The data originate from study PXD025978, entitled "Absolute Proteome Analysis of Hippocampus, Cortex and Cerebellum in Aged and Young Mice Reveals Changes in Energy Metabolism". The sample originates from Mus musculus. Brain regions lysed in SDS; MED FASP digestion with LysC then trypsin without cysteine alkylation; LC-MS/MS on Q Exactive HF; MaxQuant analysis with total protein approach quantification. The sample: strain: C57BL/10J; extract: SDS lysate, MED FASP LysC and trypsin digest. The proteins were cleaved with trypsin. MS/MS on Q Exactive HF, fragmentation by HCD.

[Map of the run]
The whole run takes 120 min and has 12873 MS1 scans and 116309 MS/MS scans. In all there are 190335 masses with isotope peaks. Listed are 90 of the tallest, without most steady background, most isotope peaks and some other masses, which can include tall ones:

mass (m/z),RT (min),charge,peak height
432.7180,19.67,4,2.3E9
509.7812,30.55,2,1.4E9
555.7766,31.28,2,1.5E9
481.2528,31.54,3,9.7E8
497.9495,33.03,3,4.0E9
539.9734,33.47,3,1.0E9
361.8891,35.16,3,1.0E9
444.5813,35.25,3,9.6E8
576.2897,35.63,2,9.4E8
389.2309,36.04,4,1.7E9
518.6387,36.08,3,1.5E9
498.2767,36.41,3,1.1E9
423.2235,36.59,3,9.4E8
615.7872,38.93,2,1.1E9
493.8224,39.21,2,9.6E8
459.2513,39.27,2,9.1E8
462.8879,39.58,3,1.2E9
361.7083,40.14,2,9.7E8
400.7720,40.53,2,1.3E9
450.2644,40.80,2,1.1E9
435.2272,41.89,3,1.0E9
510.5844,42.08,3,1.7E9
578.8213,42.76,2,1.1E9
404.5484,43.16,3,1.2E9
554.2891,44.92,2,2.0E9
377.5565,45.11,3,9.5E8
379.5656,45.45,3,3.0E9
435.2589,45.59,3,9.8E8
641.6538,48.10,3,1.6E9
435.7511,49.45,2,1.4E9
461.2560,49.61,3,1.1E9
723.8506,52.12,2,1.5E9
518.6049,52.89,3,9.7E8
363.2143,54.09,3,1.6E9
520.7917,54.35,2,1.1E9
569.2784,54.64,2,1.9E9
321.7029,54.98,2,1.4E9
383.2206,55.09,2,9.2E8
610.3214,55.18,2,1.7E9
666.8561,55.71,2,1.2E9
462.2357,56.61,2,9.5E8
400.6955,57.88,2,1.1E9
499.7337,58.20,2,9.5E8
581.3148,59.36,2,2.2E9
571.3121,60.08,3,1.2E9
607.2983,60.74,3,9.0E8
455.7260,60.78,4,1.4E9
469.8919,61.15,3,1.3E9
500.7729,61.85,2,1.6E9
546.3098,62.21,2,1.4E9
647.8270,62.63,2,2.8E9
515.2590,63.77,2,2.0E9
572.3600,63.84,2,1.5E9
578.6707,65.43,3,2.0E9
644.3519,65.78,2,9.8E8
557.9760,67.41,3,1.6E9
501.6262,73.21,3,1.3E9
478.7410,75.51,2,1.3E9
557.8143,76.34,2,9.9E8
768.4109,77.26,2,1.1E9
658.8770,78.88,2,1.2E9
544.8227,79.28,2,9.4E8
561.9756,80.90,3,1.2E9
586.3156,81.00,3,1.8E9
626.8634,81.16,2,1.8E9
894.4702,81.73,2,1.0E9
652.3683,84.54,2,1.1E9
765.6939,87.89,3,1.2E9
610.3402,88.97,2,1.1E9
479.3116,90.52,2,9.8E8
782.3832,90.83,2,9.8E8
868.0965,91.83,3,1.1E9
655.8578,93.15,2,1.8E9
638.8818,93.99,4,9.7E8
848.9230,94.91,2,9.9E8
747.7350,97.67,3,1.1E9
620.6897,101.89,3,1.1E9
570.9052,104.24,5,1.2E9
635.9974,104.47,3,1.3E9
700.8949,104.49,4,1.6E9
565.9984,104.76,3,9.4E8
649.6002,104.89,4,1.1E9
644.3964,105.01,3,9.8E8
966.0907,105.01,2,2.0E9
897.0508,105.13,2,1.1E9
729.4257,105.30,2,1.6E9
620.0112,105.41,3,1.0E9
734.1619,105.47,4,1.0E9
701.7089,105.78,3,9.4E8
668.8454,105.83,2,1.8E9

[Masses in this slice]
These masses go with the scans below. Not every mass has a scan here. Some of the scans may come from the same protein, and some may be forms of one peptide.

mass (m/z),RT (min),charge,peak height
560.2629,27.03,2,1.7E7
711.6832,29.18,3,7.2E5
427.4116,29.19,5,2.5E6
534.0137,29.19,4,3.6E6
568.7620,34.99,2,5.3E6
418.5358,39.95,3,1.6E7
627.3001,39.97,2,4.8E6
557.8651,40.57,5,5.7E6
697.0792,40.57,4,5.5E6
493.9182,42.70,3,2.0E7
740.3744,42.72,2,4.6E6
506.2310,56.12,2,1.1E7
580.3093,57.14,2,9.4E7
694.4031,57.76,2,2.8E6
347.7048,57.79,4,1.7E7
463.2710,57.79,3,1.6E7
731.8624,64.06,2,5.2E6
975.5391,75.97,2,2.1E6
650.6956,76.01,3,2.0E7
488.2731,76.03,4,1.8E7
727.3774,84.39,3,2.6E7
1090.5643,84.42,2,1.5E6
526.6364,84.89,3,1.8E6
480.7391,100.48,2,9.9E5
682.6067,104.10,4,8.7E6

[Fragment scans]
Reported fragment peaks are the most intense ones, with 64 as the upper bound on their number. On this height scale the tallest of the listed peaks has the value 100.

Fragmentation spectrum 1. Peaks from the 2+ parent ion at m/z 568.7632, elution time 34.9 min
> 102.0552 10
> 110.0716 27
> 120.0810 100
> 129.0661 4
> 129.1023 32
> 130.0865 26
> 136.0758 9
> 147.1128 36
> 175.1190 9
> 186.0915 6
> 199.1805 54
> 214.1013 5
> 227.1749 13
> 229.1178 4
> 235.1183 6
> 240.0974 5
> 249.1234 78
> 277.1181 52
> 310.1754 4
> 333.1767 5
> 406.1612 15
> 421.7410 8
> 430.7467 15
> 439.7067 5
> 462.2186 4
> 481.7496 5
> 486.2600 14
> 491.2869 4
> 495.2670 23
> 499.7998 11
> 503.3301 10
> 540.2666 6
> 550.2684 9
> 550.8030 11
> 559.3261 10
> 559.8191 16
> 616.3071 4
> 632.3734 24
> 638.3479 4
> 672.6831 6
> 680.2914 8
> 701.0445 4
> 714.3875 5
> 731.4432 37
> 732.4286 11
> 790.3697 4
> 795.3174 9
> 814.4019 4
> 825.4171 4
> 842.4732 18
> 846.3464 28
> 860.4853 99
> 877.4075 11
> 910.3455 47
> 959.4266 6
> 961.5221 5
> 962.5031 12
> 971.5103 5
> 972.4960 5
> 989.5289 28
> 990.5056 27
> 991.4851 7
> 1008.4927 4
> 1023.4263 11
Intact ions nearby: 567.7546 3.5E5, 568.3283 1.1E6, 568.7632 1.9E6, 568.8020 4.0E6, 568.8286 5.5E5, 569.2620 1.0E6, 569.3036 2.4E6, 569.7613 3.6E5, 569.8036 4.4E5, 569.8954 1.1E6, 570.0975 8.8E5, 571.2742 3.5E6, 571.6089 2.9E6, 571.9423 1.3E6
Labelled peaks:
102.0552: Imm-E
129.1023: y1-18
130.0865: y1-17
147.1128: y1
199.1805: a2
227.1749: b2
333.1767: y3
462.2186: y4
680.2914: y6
795.3174: y7
846.3464: y8-64
910.3455: y8
959.4266: y9-64
1023.4263: y9
Top candidate: LLDDAM[Oxidation]EADK, almost certain, 99%
Likely co-fragmented peptide: FEEVERSLK, 2+, precursor 568.80. Ions: b2 277.1181, b3 406.1612, y4 503.3301, y5 632.3734, y6 731.4432, b6 790.3697, y7 860.4853, b7 877.4075, y8 989.5289

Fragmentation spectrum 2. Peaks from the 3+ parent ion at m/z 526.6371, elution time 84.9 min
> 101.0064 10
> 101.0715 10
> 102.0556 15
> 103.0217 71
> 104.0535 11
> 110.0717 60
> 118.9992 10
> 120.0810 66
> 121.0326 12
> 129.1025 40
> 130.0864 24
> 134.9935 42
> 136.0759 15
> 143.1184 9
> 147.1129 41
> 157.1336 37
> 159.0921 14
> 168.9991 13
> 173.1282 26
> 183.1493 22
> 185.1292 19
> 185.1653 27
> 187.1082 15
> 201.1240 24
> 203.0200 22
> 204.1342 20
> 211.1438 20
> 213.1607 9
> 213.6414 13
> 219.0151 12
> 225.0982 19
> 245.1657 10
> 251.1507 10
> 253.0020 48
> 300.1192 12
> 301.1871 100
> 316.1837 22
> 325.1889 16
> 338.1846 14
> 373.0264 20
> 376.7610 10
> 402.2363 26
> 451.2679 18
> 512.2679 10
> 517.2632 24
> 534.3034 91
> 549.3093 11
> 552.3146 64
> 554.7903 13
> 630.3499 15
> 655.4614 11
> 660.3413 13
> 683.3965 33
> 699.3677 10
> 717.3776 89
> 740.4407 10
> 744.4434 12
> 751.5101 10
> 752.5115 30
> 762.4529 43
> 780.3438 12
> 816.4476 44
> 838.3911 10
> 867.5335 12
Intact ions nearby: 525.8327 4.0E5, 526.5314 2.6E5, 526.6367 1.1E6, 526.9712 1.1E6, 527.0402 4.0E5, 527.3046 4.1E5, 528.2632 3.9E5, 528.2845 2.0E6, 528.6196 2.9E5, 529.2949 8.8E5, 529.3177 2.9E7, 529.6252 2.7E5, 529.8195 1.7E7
Labelled peaks:
110.0717: Imm-H
129.1025: y1-18
130.0864: y1-17
147.1129: y1
173.1282: internal SI-28
183.1493: internal PL-28
185.1653: internal LV-28
187.1082: y2-17
201.1240: internal SI
204.1342: y2
211.1438: internal PL
213.1607: internal LV
225.0982: b2
301.1871: y3
316.1837: b6-18^2+
325.1889: b6^2+
338.1846: b3
402.2363: y4
451.2679: b4
517.2632: y5
534.3034: b5-18
552.3146: b5
630.3499: y6
699.3677: y7-18
717.3776: y7
744.4434: b7-18
762.4529: b7
816.4476: y8
Top candidate: HSILTPLVSLDTPGK, almost certain, 99%

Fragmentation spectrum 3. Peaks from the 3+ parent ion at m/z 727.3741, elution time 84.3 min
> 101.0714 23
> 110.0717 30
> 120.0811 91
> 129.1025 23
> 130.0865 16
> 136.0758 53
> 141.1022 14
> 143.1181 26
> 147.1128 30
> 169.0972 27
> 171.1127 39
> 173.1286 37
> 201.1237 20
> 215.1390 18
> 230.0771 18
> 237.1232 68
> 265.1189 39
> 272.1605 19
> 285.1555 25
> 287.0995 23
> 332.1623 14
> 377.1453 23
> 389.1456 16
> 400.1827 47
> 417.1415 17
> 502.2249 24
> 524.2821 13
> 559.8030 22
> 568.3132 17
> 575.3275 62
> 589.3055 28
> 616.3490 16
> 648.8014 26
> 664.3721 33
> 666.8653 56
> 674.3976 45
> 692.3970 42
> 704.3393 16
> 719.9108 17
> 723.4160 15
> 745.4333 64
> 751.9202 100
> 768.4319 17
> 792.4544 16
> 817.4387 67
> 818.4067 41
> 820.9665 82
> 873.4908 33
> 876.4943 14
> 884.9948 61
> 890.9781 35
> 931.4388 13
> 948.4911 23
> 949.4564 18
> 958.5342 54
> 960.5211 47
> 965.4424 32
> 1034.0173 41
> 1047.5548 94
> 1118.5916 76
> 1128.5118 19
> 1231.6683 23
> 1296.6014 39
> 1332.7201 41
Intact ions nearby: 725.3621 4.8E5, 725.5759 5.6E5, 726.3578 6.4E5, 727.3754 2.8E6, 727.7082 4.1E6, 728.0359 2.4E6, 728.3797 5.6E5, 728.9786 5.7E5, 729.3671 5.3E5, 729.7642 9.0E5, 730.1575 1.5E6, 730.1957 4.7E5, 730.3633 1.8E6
Labelled peaks:
101.0714: Imm-Q
120.0811: Imm-F
129.1025: y1-18
130.0865: y1-17
143.1181: a2
147.1128: y1
171.1127: b2
215.1390: internal IT
230.0771: internal ND
272.1605: internal GIT
285.1555: b3
287.0995: internal GND
377.1453: internal NDF
400.1827: b4
524.2821: y10^2+
559.8030: y11^2+
575.3275: y5
616.3490: y12^2+
666.8653: y13^2+
674.3976: y6
723.4160: y14^2+
745.4333: y7
751.9202: y15^2+
817.4387: y16^2+
873.4908: y8
890.9781: y17^2+
931.4388: b9-18
948.4911: y18^2+
949.4564: b9
960.5211: y9
1034.0173: y20^2+
1047.5548: y10
1118.5916: y11
1231.6683: y12
1332.7201: y13
Top candidate: LGNDFMGITLASSQAVSNARK, almost certain, 99%

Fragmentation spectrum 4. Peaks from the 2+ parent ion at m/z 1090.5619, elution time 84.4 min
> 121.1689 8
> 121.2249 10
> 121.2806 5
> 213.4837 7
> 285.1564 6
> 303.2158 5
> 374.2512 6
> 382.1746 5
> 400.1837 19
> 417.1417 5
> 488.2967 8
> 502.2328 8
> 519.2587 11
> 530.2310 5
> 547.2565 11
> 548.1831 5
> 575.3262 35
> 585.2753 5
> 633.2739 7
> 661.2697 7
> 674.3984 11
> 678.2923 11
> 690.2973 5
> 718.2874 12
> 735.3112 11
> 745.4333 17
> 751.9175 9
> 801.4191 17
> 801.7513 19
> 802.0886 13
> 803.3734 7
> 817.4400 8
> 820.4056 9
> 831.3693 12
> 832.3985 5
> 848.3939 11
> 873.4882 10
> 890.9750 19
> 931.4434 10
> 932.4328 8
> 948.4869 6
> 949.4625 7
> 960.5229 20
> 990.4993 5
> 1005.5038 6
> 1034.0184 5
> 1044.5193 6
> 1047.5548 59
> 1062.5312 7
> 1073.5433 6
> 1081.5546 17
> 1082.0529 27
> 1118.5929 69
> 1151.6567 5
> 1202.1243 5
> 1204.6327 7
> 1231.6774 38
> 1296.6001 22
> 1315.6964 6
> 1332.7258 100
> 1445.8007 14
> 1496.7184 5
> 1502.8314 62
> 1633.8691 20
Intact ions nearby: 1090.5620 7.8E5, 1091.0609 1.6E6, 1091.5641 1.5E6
Same neutral mass as scan 3, in a different charge state and at about the same time. Shared peaks include that scan's y11, y12, y13, y15^2+, y16^2+, y17^2+, y18^2+ and y20^2+.
Labelled peaks:
285.1564: b3
303.2158: y2
374.2512: y3
382.1746: b4-18
400.1837: b4
488.2967: y4
519.2587: a5
530.2310: b5-17
547.2565: b5
575.3262: y5
661.2697: b6-17
674.3984: y6
678.2923: b6
718.2874: b7-17
735.3112: b7
745.4333: y7
751.9175: y15^2+
817.4400: y16^2+
820.4056: a8
831.3693: b8-17
848.3939: b8
873.4882: y8
890.9750: y17^2+
931.4434: b9-18
948.4869: y18^2+
960.5229: y9
1005.5038: y19^2+
1034.0184: y20^2+
1044.5193: b10-18
1047.5548: y10
1062.5312: b10
1081.5546: prec-18^2+
1082.0529: prec-17^2+
1118.5929: y11
1231.6774: y12
1315.6964: y13-17
1332.7258: y13
1445.8007: y14
1502.8314: y15
1633.8691: y16
Top candidate: LGNDFMGITLASSQAVSNARK, almost certain, 99%

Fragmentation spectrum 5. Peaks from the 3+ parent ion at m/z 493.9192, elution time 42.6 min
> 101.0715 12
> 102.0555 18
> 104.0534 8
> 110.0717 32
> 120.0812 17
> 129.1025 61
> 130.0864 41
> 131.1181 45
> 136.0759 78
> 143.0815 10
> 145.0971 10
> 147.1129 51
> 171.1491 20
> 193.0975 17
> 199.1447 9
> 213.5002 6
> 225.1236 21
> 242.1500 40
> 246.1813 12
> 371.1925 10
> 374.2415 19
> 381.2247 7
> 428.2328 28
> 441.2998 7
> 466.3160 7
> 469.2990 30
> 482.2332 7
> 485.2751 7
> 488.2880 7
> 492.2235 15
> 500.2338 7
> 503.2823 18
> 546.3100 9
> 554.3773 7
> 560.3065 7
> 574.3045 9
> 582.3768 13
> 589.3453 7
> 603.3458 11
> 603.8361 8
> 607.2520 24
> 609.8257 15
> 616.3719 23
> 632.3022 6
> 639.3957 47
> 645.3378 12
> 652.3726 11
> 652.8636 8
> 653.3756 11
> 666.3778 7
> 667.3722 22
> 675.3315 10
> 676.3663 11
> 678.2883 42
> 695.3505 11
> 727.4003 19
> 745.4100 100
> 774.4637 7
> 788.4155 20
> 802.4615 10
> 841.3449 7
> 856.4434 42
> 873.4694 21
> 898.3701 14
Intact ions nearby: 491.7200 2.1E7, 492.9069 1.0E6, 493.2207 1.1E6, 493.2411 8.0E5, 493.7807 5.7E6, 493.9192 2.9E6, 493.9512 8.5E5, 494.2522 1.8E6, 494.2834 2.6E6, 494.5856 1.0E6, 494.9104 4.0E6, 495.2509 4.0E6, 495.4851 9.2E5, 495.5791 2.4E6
Labelled peaks:
101.0715: a1
129.1025: y1-18
130.0864: y1-17
136.0759: Imm-Y
147.1129: y1
492.2235: y4
554.3773: a5
582.3768: b5
607.2520: y5
639.3957: b6
678.2883: y6
774.4637: a7
802.4615: b7
841.3449: y7
898.3701: y8
Top candidate: QRALLGYADNQCK, almost certain, 99%

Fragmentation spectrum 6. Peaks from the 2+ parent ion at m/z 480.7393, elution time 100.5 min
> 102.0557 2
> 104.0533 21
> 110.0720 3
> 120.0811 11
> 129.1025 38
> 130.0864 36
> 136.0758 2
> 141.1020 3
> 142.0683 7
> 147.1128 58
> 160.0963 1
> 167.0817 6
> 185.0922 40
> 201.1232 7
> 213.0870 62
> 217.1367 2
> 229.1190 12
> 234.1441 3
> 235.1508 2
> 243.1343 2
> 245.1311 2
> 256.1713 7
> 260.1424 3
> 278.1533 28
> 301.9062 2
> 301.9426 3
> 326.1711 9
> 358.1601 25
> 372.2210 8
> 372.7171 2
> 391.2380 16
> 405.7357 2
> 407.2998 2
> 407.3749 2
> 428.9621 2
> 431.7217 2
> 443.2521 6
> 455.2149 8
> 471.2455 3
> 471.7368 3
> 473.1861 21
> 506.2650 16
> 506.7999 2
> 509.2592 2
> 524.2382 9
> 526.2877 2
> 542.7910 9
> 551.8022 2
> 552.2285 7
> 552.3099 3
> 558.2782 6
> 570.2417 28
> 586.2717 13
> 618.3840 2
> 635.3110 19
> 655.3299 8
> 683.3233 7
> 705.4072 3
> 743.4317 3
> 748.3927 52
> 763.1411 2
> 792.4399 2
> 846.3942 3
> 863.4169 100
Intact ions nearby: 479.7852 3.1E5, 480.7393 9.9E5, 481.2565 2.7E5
Labelled peaks:
102.0557: Imm-E
104.0533: Imm-M
129.1025: y1-18
130.0864: y1-17
147.1128: y1
185.0922: a2
201.1232: internal DL-28
213.0870: b2
217.1367: internal LM-28
229.1190: internal DL
243.1343: internal LE
245.1311: internal LM
260.1424: y2-18
278.1533: y2
326.1711: b3
358.1601: internal DLE
391.2380: y3
455.2149: b4
471.2455: internal LEDL
471.7368: prec-18^2+
473.1861: internal DLED
506.2650: y4
552.2285: b5-18
570.2417: b5
635.3110: y5
655.3299: a6
683.3233: b6
748.3927: y6
846.3942: y7-17
863.4169: y7
Top candidate: PDLEDLMK, almost certain, 99%

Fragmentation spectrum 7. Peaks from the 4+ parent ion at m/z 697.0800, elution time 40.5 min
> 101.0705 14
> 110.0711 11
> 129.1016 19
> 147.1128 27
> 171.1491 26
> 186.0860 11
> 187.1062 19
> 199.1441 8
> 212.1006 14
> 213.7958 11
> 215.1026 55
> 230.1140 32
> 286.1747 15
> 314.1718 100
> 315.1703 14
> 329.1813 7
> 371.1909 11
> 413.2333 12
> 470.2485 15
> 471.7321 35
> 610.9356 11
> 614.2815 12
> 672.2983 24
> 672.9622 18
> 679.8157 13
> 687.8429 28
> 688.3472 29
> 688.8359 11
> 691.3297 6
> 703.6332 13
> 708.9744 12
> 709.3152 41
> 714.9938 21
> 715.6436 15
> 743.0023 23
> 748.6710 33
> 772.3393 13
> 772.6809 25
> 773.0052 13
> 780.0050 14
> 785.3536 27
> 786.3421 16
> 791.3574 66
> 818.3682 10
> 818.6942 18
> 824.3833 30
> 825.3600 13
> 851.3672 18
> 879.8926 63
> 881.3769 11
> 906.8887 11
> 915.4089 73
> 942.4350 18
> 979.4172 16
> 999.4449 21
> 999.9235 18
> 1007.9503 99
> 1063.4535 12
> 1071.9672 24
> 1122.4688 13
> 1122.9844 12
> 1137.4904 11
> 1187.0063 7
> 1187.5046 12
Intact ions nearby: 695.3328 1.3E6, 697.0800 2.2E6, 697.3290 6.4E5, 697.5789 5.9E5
Labelled peaks:
101.0705: Imm-Q
110.0711: Imm-H
129.1016: y1-18
147.1128: y1
171.1491: internal VV-28
186.0860: internal QG
187.1062: a2
199.1441: internal VV
215.1026: b2
230.1140: internal TQ
286.1747: a3
314.1718: b3
329.1813: internal VGAT
371.1909: y5^2+
413.2333: b4
470.2485: y3
471.7321: y8^2+
672.2983: y20^3+
714.9938: y21^3+
748.6710: y22^3+
772.3393: b25^3+
772.6809: b25^3+ isotope
791.3574: y24^3+
824.3833: y25^3+
851.3672: y16^2+
879.8926: y17^2+
906.8887: y18-17^2+
915.4089: y18^2+
999.4449: y20-17^2+
1007.9503: y20^2+
1063.4535: y21-17^2+
1071.9672: y21^2+
Top candidate: VDVVGATQGQAGSCSRGPGDGGSRDHWK picked at isotope +1, highly likely, 90%

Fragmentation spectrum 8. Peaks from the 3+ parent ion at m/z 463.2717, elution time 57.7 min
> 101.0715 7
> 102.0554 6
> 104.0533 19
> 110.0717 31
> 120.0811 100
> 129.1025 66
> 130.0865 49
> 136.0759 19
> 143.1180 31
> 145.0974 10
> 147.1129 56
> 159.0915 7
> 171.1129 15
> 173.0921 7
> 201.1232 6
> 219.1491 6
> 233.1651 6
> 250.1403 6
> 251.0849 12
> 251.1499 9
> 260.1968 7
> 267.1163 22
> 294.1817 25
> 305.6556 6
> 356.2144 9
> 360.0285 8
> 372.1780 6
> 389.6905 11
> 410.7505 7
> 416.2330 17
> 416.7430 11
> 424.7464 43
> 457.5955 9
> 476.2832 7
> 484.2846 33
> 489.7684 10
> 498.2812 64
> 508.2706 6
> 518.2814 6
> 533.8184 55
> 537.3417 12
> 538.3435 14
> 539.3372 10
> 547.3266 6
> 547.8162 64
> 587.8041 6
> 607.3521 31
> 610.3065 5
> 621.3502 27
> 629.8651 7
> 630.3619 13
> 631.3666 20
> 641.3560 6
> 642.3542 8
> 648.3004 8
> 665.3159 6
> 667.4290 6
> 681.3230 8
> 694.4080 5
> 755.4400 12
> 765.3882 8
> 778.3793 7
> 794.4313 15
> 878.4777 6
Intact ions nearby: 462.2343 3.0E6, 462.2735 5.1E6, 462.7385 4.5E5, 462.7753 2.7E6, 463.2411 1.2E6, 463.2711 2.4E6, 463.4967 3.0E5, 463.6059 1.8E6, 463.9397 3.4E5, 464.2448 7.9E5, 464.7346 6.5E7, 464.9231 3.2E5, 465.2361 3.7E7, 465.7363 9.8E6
Labelled peaks:
110.0717: Imm-H
120.0811: Imm-F
129.1025: y1-18
130.0865: y1-17
147.1129: y1
251.1499: internal LH
294.1817: y2
356.2144: b6^2+
416.2330: b7-17^2+
424.7464: b7^2+
457.5955: prec-17^3+
489.7684: b8-17^2+
498.2812: b8^2+
547.8162: b9^2+
621.3502: b10^2+
Top candidate: [Acetyl]-ATRRALHFVFK, almost certain, 98%

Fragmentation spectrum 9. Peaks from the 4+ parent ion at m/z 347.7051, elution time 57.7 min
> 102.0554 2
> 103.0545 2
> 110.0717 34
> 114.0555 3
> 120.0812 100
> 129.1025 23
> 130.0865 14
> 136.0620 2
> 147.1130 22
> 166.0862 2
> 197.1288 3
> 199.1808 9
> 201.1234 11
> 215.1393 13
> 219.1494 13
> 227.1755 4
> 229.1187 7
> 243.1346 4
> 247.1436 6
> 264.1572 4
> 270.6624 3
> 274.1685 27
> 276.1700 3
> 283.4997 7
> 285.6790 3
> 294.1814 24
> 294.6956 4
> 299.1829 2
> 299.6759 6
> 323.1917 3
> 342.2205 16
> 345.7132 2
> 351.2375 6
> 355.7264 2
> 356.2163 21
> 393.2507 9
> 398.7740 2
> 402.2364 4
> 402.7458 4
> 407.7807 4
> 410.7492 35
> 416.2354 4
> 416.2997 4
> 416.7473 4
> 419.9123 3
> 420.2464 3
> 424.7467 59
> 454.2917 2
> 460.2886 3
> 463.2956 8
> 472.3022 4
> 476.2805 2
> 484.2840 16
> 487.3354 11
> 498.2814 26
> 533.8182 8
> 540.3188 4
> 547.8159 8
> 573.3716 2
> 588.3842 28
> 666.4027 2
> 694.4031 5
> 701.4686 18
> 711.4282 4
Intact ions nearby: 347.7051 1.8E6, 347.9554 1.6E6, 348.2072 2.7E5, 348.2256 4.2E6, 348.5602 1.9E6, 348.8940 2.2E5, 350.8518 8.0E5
Same neutral mass as scan 8, in a different charge state and at about the same time. Shared peaks include that scan's b6^2+, b7^2+, b8^2+, b9^2+, y1 and y2.
Labelled peaks:
110.0717: Imm-H
114.0555: b1
120.0812: Imm-F
129.1025: y1-18
130.0865: y1-17
147.1130: y1
197.1288: y3^2+
219.1494: internal FV-28
247.1436: internal FV
264.1572: b4^2+
270.6624: y4^2+
276.1700: y2-18
283.4997: b7^3+
294.1814: y2
299.6759: b5^2+
356.2163: b6^2+
393.2507: y3
416.2354: b7-17^2+
424.7467: b7^2+
498.2814: b8^2+
540.3188: y4
547.8159: b9^2+
694.4031: b6-17
711.4282: b6
Top candidate: [Acetyl]-ATRRALHFVFK, almost certain, 99%

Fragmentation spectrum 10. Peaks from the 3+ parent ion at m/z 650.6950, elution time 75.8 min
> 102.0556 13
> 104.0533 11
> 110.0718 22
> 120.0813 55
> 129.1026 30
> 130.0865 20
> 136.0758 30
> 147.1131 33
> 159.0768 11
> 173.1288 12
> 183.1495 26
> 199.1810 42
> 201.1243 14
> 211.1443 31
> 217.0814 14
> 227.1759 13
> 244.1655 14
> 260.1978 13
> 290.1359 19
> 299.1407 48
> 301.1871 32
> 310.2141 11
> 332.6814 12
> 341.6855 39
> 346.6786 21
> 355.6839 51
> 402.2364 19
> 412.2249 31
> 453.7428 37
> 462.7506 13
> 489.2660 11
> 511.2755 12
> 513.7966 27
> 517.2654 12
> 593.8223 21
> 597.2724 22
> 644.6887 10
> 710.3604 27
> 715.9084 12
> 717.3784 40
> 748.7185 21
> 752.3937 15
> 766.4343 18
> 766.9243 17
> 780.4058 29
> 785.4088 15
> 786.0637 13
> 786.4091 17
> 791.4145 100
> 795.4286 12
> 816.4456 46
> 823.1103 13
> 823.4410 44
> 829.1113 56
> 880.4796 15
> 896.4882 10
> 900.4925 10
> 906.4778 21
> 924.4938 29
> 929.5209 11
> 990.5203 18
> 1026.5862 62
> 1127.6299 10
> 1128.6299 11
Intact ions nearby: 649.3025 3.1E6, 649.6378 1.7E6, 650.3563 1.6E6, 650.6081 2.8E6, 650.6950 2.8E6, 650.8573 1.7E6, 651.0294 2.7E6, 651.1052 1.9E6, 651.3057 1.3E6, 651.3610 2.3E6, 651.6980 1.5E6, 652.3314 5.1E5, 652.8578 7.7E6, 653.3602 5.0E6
Against scan 2, this peptide measures about 372.17 Da heavier. Shared peaks include scan 2's y1, y3, y4, y5, y7 and y8. Shifted by that mass, divided by the ion's charge: scan 2's b2 to 597.2724 (b5 here), b3 to 710.3604 (b6 here), b4 to 823.4410 (b7 here), b5 to 924.4938 (b8 here), b6^2+ to 511.2755 (b9^2+ here).
Labelled peaks:
102.0556: Imm-E
110.0718: Imm-H
129.1026: y1-18
130.0865: y1-17
147.1131: y1
173.1288: internal SI-28
183.1495: internal PL-28
199.1810: internal IL-28
201.1243: internal SI
211.1443: internal PL
217.0814: internal ES
227.1759: internal IL
290.1359: b5-18^2+
299.1407: b5^2+
301.1871: y3
310.2141: internal PLV
346.6786: b6-18^2+
355.6839: b6^2+
402.2364: y4
412.2249: b7^2+
453.7428: b8-18^2+
462.7506: b8^2+
511.2755: b9^2+
513.7966: y10^2+
517.2654: y5
597.2724: b5
644.6887: prec-18^3+
710.3604: b6
717.3784: y7
816.4456: y8
823.4410: b7
906.4778: b8-18
924.4938: b8
929.5209: y9
1026.5862: y10
1127.6299: y11
1128.6299: y11 isotope
Top candidate: RESHSILTPLVSLDTPGK, almost certain, 99%

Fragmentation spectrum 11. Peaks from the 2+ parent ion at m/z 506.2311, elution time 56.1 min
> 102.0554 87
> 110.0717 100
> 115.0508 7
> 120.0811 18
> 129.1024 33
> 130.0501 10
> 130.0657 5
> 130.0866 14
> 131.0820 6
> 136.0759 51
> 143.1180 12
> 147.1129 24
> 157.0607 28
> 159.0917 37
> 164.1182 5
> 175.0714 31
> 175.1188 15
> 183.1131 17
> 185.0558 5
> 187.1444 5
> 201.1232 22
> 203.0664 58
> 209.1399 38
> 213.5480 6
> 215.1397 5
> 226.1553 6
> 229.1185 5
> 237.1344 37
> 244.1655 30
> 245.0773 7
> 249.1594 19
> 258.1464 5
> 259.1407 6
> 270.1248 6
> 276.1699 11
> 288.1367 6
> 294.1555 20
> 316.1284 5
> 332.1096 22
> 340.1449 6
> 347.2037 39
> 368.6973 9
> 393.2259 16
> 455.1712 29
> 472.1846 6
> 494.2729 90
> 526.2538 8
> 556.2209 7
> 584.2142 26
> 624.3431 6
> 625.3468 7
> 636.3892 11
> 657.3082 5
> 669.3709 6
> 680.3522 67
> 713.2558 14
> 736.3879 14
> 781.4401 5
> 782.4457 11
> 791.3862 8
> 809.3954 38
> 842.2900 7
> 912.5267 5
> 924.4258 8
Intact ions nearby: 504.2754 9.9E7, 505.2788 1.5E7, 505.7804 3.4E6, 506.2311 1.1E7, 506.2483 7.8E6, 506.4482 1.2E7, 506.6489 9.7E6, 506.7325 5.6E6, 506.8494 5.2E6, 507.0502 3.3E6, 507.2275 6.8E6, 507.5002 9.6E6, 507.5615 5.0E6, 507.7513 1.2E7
Labelled peaks:
102.0554: Imm-E
120.0811: Imm-F
159.0917: Imm-W
175.0714: a2
175.1188: y1
185.0558: b2-18
203.0664: b2
259.1407: y2-17
276.1699: y2
332.1096: b3
347.2037: y3
494.2729: y4
680.3522: y5
791.3862: y6-18
809.3954: y6
924.4258: y7
Top candidate: SDEWFATR, almost certain, 99%

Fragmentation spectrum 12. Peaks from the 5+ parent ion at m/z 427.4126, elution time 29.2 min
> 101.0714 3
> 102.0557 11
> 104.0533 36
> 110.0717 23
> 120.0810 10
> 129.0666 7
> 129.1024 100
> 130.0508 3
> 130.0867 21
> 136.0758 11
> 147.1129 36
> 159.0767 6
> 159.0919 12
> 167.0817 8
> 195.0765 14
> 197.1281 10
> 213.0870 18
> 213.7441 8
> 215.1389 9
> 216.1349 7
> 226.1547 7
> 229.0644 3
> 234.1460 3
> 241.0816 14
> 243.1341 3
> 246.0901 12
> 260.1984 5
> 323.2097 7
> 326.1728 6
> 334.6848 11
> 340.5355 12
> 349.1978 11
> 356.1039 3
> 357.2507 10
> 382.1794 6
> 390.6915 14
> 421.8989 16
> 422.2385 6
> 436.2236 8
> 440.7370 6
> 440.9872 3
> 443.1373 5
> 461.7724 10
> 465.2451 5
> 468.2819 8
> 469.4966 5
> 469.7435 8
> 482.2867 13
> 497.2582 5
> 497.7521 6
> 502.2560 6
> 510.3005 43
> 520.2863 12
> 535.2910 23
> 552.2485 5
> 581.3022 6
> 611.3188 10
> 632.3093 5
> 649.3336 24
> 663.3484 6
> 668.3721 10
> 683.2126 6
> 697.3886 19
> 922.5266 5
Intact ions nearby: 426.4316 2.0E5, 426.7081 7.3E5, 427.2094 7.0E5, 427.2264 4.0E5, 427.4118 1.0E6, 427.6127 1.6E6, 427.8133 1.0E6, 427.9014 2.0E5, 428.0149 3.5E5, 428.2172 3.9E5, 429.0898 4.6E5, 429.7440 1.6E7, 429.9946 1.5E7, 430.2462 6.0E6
Labelled peaks:
101.0714: Imm-Q
102.0557: a1
110.0717: Imm-H
129.1024: y1-18
130.0867: y1-17
147.1129: y1
241.0816: b2-18
260.1984: y2
323.2097: internal KPP
340.5355: y9^3+
349.1978: y6^2+
356.1039: internal DCH
357.2507: y3
443.1373: internal DCHS
461.7724: y8^2+
468.2819: y4-17
510.3005: y9^2+
535.2910: internal PPKPD
663.3484: internal PPKPDQ
683.2126: b6-18
697.3886: y6
922.5266: y8
Top candidate: EEDCHSPTSKPPKPDQPLK, highly likely, 90%

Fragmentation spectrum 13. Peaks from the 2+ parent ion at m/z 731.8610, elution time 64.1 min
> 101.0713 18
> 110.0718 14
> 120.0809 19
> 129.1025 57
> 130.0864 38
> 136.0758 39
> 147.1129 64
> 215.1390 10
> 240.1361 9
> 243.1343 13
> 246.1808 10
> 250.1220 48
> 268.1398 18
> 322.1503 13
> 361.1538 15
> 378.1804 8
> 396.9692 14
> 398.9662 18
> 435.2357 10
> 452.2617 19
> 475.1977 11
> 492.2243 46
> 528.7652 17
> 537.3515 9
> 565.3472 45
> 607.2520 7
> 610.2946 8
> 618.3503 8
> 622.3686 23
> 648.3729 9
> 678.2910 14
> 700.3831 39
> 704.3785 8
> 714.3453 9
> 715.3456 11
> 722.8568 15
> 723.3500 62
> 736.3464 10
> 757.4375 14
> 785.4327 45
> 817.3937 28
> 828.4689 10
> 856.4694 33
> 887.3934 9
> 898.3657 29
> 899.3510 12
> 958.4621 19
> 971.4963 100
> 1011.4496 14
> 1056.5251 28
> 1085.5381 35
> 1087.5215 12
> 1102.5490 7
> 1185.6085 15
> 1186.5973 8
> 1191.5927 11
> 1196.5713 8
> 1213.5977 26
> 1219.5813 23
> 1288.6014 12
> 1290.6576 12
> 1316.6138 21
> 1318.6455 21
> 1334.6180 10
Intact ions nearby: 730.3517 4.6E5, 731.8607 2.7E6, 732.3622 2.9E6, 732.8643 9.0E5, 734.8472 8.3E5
Relative to scan 5, the neutral mass is about 17.03 Da lighter. The peaks in common include that scan's y1, y4, y5, y6 and y8. Shifted by that mass: that scan's b5 to 565.3472, b6 to 622.3686, b7 to 785.4327.
Labelled peaks:
101.0713: Imm-Q
129.1025: y1-18
130.0864: y1-17
136.0758: Imm-Y
147.1129: y1
250.1220: y2
268.1398: b2
322.1503: b3-17
361.1538: y3-17
378.1804: y3
435.2357: b4-17
452.2617: b4
475.1977: y4-17
492.2243: y4
537.3515: a5
565.3472: b5
607.2520: y5
622.3686: b6
678.2910: y6
722.8568: prec-18^2+
723.3500: prec-17^2+
757.4375: a7
785.4327: b7
828.4689: a8
856.4694: b8
898.3657: y8
971.4963: b9
1011.4496: y9
1085.5381: b10
1185.6085: a11
1196.5713: b11-17
1213.5977: b11
1316.6138: b12
Top candidate: [Gln->pyro-Glu]-QRALLGYADNQCK, almost certain, 99%

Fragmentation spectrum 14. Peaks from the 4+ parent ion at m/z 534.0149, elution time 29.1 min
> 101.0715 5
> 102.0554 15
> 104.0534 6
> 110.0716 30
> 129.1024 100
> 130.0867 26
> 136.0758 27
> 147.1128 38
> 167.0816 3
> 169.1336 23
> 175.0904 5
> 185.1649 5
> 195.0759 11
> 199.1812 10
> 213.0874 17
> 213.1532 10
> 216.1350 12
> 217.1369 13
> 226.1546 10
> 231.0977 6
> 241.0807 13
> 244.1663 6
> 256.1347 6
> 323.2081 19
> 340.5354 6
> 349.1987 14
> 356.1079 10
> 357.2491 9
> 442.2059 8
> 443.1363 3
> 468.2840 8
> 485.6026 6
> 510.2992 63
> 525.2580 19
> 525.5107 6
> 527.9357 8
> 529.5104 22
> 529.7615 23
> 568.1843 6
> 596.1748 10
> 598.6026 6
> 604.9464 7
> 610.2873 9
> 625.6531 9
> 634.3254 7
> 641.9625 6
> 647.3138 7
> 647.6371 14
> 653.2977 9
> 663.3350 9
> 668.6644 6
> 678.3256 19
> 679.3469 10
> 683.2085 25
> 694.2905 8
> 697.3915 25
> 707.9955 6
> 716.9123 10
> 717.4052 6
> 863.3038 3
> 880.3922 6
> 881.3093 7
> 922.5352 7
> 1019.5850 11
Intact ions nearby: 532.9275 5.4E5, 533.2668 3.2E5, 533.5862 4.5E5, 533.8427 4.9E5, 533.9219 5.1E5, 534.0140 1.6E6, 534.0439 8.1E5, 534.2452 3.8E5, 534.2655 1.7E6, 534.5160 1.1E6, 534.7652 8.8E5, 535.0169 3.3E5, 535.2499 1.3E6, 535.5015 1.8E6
Same neutral mass as scan 12, at another charge and at about the same time. Shared peaks include that scan's y1, y3, y6, y6^2+, y8, y9^2+ and y9^3+.
Labelled peaks:
101.0715: Imm-Q
102.0554: a1
110.0716: Imm-H
129.1024: y1-18
130.0867: y1-17
147.1128: y1
213.0874: internal PD
216.1350: internal SK
226.1546: internal KP
231.0977: a2
241.0807: b2-18
323.2081: internal KPP
340.5354: y9^3+
349.1987: y6^2+
356.1079: b3-18
357.2491: y3
443.1363: internal DCHS
468.2840: y4-17
510.2992: y9^2+
529.5104: prec-18^4+
529.7615: prec-17^4+
596.1748: b5-18
625.6531: y17^3+
668.6644: y18^3+
683.2085: b6-18
697.3915: y6
716.9123: y13^2+
880.3922: b16-17^2+
881.3093: b8-18
922.5352: y8
1019.5850: y9
Top candidate: EEDCHSPTSKPPKPDQPLK, highly likely, 90%

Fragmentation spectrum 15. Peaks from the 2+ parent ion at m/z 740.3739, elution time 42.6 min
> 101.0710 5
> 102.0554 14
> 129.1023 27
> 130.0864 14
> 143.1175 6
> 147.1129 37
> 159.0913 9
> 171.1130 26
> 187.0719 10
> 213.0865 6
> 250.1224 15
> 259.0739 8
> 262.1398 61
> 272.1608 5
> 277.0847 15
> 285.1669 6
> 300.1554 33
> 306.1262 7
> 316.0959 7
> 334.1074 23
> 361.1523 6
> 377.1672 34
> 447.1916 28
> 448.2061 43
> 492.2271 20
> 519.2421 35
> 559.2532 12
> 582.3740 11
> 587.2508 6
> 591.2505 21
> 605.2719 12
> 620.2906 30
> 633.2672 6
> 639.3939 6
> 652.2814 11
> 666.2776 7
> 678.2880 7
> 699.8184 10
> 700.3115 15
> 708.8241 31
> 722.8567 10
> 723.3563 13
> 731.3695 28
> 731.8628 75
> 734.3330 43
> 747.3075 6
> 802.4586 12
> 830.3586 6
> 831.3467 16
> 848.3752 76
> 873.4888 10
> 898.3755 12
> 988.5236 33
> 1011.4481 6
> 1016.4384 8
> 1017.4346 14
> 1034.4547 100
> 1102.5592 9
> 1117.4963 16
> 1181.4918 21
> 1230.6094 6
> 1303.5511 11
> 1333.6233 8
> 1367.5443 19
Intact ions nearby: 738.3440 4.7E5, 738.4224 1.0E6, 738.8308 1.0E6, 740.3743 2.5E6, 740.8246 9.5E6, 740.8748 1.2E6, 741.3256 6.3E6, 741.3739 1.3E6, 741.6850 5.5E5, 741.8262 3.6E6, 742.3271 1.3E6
Same neutral mass as scan 5, at another charge and at about the same time. Recurring here: that scan's b5, b6, b7, y1, y4, y6 and y8.
Labelled peaks:
101.0710: a1
129.1023: y1-18
130.0864: y1-17
147.1129: y1
250.1224: y2
285.1669: b2
361.1523: y3-17
492.2271: y4
582.3740: b5
639.3939: b6
678.2880: y6
731.3695: prec-18^2+
731.8628: prec-17^2+
802.4586: b7
873.4888: b8
898.3755: y8
988.5236: b9
1011.4481: y9
1102.5592: b10
1230.6094: b11
1333.6233: b12
Top candidate: QRALLGYADNQCK, almost certain, 99%
Likely co-fragmented peptide: LGEM[Oxidation]WNNTAADDK, 2+, precursor 740.82. Ions: b2 171.1130, y2 262.1398, b3 300.1554, y3 377.1672, b4 447.1916, y4 448.2061, y5 519.2421, y6 620.2906, b5 633.2672, y7 734.3330, y8 848.3752, y9 1034.4547, y10 1181.4918

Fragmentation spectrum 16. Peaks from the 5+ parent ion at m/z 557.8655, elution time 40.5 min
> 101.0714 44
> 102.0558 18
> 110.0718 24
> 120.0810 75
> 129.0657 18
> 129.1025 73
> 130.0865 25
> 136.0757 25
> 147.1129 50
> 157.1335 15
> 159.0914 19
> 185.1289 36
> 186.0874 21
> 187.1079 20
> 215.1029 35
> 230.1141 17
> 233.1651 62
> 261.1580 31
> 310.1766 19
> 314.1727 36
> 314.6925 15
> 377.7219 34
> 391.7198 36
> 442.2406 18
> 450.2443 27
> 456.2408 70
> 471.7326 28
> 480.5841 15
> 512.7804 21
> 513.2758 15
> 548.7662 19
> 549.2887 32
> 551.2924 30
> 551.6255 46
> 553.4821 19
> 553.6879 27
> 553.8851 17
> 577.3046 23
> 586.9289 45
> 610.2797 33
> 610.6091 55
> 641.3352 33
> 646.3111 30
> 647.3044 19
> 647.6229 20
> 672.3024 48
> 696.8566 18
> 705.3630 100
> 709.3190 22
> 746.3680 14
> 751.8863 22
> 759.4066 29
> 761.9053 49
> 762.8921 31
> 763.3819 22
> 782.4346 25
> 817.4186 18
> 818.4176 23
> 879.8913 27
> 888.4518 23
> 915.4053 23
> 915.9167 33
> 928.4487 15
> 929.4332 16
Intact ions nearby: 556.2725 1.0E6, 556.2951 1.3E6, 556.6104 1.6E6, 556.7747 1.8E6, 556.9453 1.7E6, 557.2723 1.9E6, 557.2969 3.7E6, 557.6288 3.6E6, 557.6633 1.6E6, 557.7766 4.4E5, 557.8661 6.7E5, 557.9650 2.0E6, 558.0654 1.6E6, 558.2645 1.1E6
Labelled peaks:
101.0714: Imm-Q
110.0718: Imm-H
129.1025: y1-18
130.0865: y1-17
147.1129: y1
159.0914: Imm-W
187.1079: a2
215.1029: b2
230.1141: internal GAT
314.1727: b3
471.7326: y8^2+
586.9289: y17^3+
610.6091: y18^3+
672.3024: y20^3+
879.8913: y17^2+
915.4053: y18^2+
Top candidate: VDVVGATQGQAGSCSRGPGDGGSRDHWK picked at isotope +1, highly likely, 90%

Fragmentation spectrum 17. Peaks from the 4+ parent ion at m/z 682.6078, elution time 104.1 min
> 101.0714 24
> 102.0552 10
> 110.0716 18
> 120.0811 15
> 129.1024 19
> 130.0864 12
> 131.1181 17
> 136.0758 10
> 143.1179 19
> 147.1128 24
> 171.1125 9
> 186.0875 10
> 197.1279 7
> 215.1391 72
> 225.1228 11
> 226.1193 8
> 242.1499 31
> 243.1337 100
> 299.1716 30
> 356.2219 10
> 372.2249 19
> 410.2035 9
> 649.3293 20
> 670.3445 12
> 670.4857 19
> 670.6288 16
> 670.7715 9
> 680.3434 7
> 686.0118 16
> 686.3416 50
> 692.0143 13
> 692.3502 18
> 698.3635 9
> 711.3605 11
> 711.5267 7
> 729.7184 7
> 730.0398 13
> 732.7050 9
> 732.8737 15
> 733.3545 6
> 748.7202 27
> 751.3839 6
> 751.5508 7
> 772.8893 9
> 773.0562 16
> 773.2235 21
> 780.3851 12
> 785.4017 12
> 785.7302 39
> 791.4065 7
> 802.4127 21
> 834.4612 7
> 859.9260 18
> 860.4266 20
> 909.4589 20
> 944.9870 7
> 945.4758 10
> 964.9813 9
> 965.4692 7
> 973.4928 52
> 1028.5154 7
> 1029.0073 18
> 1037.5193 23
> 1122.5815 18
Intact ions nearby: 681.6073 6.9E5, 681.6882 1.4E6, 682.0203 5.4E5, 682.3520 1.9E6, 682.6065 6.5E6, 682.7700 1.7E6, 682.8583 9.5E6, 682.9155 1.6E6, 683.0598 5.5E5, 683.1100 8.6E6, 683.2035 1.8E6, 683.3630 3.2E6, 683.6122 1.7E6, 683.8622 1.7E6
Labelled peaks:
101.0714: Imm-Q
102.0552: Imm-E
110.0716: Imm-H
120.0811: Imm-F
129.1024: y1-18
130.0864: y1-17
143.1179: internal GI-28
147.1128: y1
171.1125: internal GI
186.0875: internal QG
215.1391: a2
225.1228: b2-18
226.1193: internal PQ
242.1499: internal LQ
243.1337: b2
299.1716: internal LQG
356.2219: b3
372.2249: y3
649.3293: y19^3+
692.0143: y20^3+
692.3502: y20^3+ isotope
698.3635: y13^2+
729.7184: y21^3+
748.7202: y22^3+
780.3851: y7
791.4065: y23^3+
802.4127: y15^2+
859.9260: y16^2+
860.4266: y16^2+ isotope
909.4589: y17^2+
944.9870: y18^2+
964.9813: y19-17^2+
973.4928: y19^2+
1028.5154: y20-18^2+
1029.0073: y20-17^2+
1037.5193: y20^2+
1122.5815: y22^2+
Top candidate: LELQGIQGAVDHAAAFGRIAFSCPQK, almost certain, 99%

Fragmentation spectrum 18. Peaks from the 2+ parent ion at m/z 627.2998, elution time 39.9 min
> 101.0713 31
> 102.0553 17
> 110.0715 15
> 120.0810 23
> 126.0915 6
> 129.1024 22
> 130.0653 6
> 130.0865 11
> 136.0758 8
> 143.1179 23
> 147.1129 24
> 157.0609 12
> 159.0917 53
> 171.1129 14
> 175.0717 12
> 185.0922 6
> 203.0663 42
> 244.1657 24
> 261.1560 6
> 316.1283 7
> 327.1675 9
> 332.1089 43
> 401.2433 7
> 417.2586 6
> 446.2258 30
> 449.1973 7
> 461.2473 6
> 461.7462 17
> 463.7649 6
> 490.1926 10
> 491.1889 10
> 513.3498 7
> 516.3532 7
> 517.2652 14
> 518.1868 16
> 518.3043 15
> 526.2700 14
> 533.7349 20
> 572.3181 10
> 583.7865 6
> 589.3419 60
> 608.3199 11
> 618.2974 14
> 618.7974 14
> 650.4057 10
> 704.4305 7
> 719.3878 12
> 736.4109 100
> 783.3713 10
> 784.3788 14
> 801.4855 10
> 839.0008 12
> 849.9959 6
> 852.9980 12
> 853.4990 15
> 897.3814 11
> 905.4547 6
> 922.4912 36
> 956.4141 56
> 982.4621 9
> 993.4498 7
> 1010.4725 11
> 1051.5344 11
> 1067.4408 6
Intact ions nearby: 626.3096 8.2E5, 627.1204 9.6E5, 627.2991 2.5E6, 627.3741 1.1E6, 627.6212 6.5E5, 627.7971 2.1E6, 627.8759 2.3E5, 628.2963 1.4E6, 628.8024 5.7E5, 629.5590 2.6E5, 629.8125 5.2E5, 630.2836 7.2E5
Relative to scan 11, the neutral mass is about 242.14 Da heavier. The peaks in common include scan 11's b2 and b3. Shifted by that mass: that scan's y1 to 417.2586 (y3 here), y2 to 518.3043 (y4 here), y3 to 589.3419 (y5 here), y4 to 736.4109 (y6 here), y5 to 922.4912 (y7 here).
Labelled peaks:
102.0553: Imm-E
120.0810: Imm-F
129.1024: y1-18
130.0865: y1-17
147.1129: y1
159.0917: Imm-W
175.0717: a2
203.0663: b2
261.1560: y2
316.1283: internal EW
332.1089: b3
417.2586: y3
461.7462: y7^2+
490.1926: a4
517.2652: y8-18^2+
518.1868: b4
518.3043: y4
526.2700: y8^2+
572.3181: y5-17
583.7865: y9^2+
589.3419: y5
618.2974: prec-18^2+
618.7974: prec-18^2+ isotope
719.3878: y6-17
736.4109: y6
922.4912: y7
993.4498: b8
1051.5344: y8
Top candidate: SDEWFATRNK, almost certain, 99%

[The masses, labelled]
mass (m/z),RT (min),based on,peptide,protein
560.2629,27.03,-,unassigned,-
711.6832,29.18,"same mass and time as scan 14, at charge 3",EEDCHSPTSKPPKPDQPLK,Eif4b
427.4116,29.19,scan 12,EEDCHSPTSKPPKPDQPLK,Eif4b
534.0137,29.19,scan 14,EEDCHSPTSKPPKPDQPLK,Eif4b
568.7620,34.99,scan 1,LLDDAM[Oxidation]EADK,Glod4
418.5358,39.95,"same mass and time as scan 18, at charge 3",SDEWFATRNK,Glod4
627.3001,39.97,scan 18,SDEWFATRNK,Glod4
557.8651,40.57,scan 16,VDVVGATQGQAGSCSRGPGDGGSRDHWK picked at isotope +1,Eif4b
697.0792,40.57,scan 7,VDVVGATQGQAGSCSRGPGDGGSRDHWK picked at isotope +1,Eif4b
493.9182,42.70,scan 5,QRALLGYADNQCK,Glod4
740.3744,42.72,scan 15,QRALLGYADNQCK,Glod4
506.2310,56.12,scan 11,SDEWFATR,Glod4
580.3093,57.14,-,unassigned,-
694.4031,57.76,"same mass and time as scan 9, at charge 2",[Acetyl]-ATRRALHFVFK,Glod4
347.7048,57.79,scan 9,[Acetyl]-ATRRALHFVFK,Glod4
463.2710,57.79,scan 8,[Acetyl]-ATRRALHFVFK,Glod4
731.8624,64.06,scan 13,[Gln->pyro-Glu]-QRALLGYADNQCK,Glod4
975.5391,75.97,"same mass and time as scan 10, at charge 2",RESHSILTPLVSLDTPGK,Glod4
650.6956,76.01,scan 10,RESHSILTPLVSLDTPGK,Glod4
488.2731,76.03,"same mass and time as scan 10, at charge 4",RESHSILTPLVSLDTPGK,Glod4
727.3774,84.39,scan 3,LGNDFMGITLASSQAVSNARK,Glod4
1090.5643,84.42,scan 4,LGNDFMGITLASSQAVSNARK,Glod4
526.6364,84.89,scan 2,HSILTPLVSLDTPGK,Glod4
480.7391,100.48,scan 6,PDLEDLMK,Glod4
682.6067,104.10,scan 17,LELQGIQGAVDHAAAFGRIAFSCPQK,Glod4

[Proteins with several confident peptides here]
- Scans 1, 2, 3, 4, 5, 6, 8, 9, 10, 11, 13, 15, 17 and 18: 10 peptides of Glyoxalase domain-containing protein 4 (Glod4, Q9CPV4). These scans cover residues 2-12, 82-102, 171-209, 212-237 and 274-293 of its 298 residues.
- Scans 7, 12, 14 and 16: 2 peptides of Eukaryotic translation initiation factor 4B (Eif4b, Q8BGD9). These scans cover residues 454-472 and 530-557 of its 611 residues.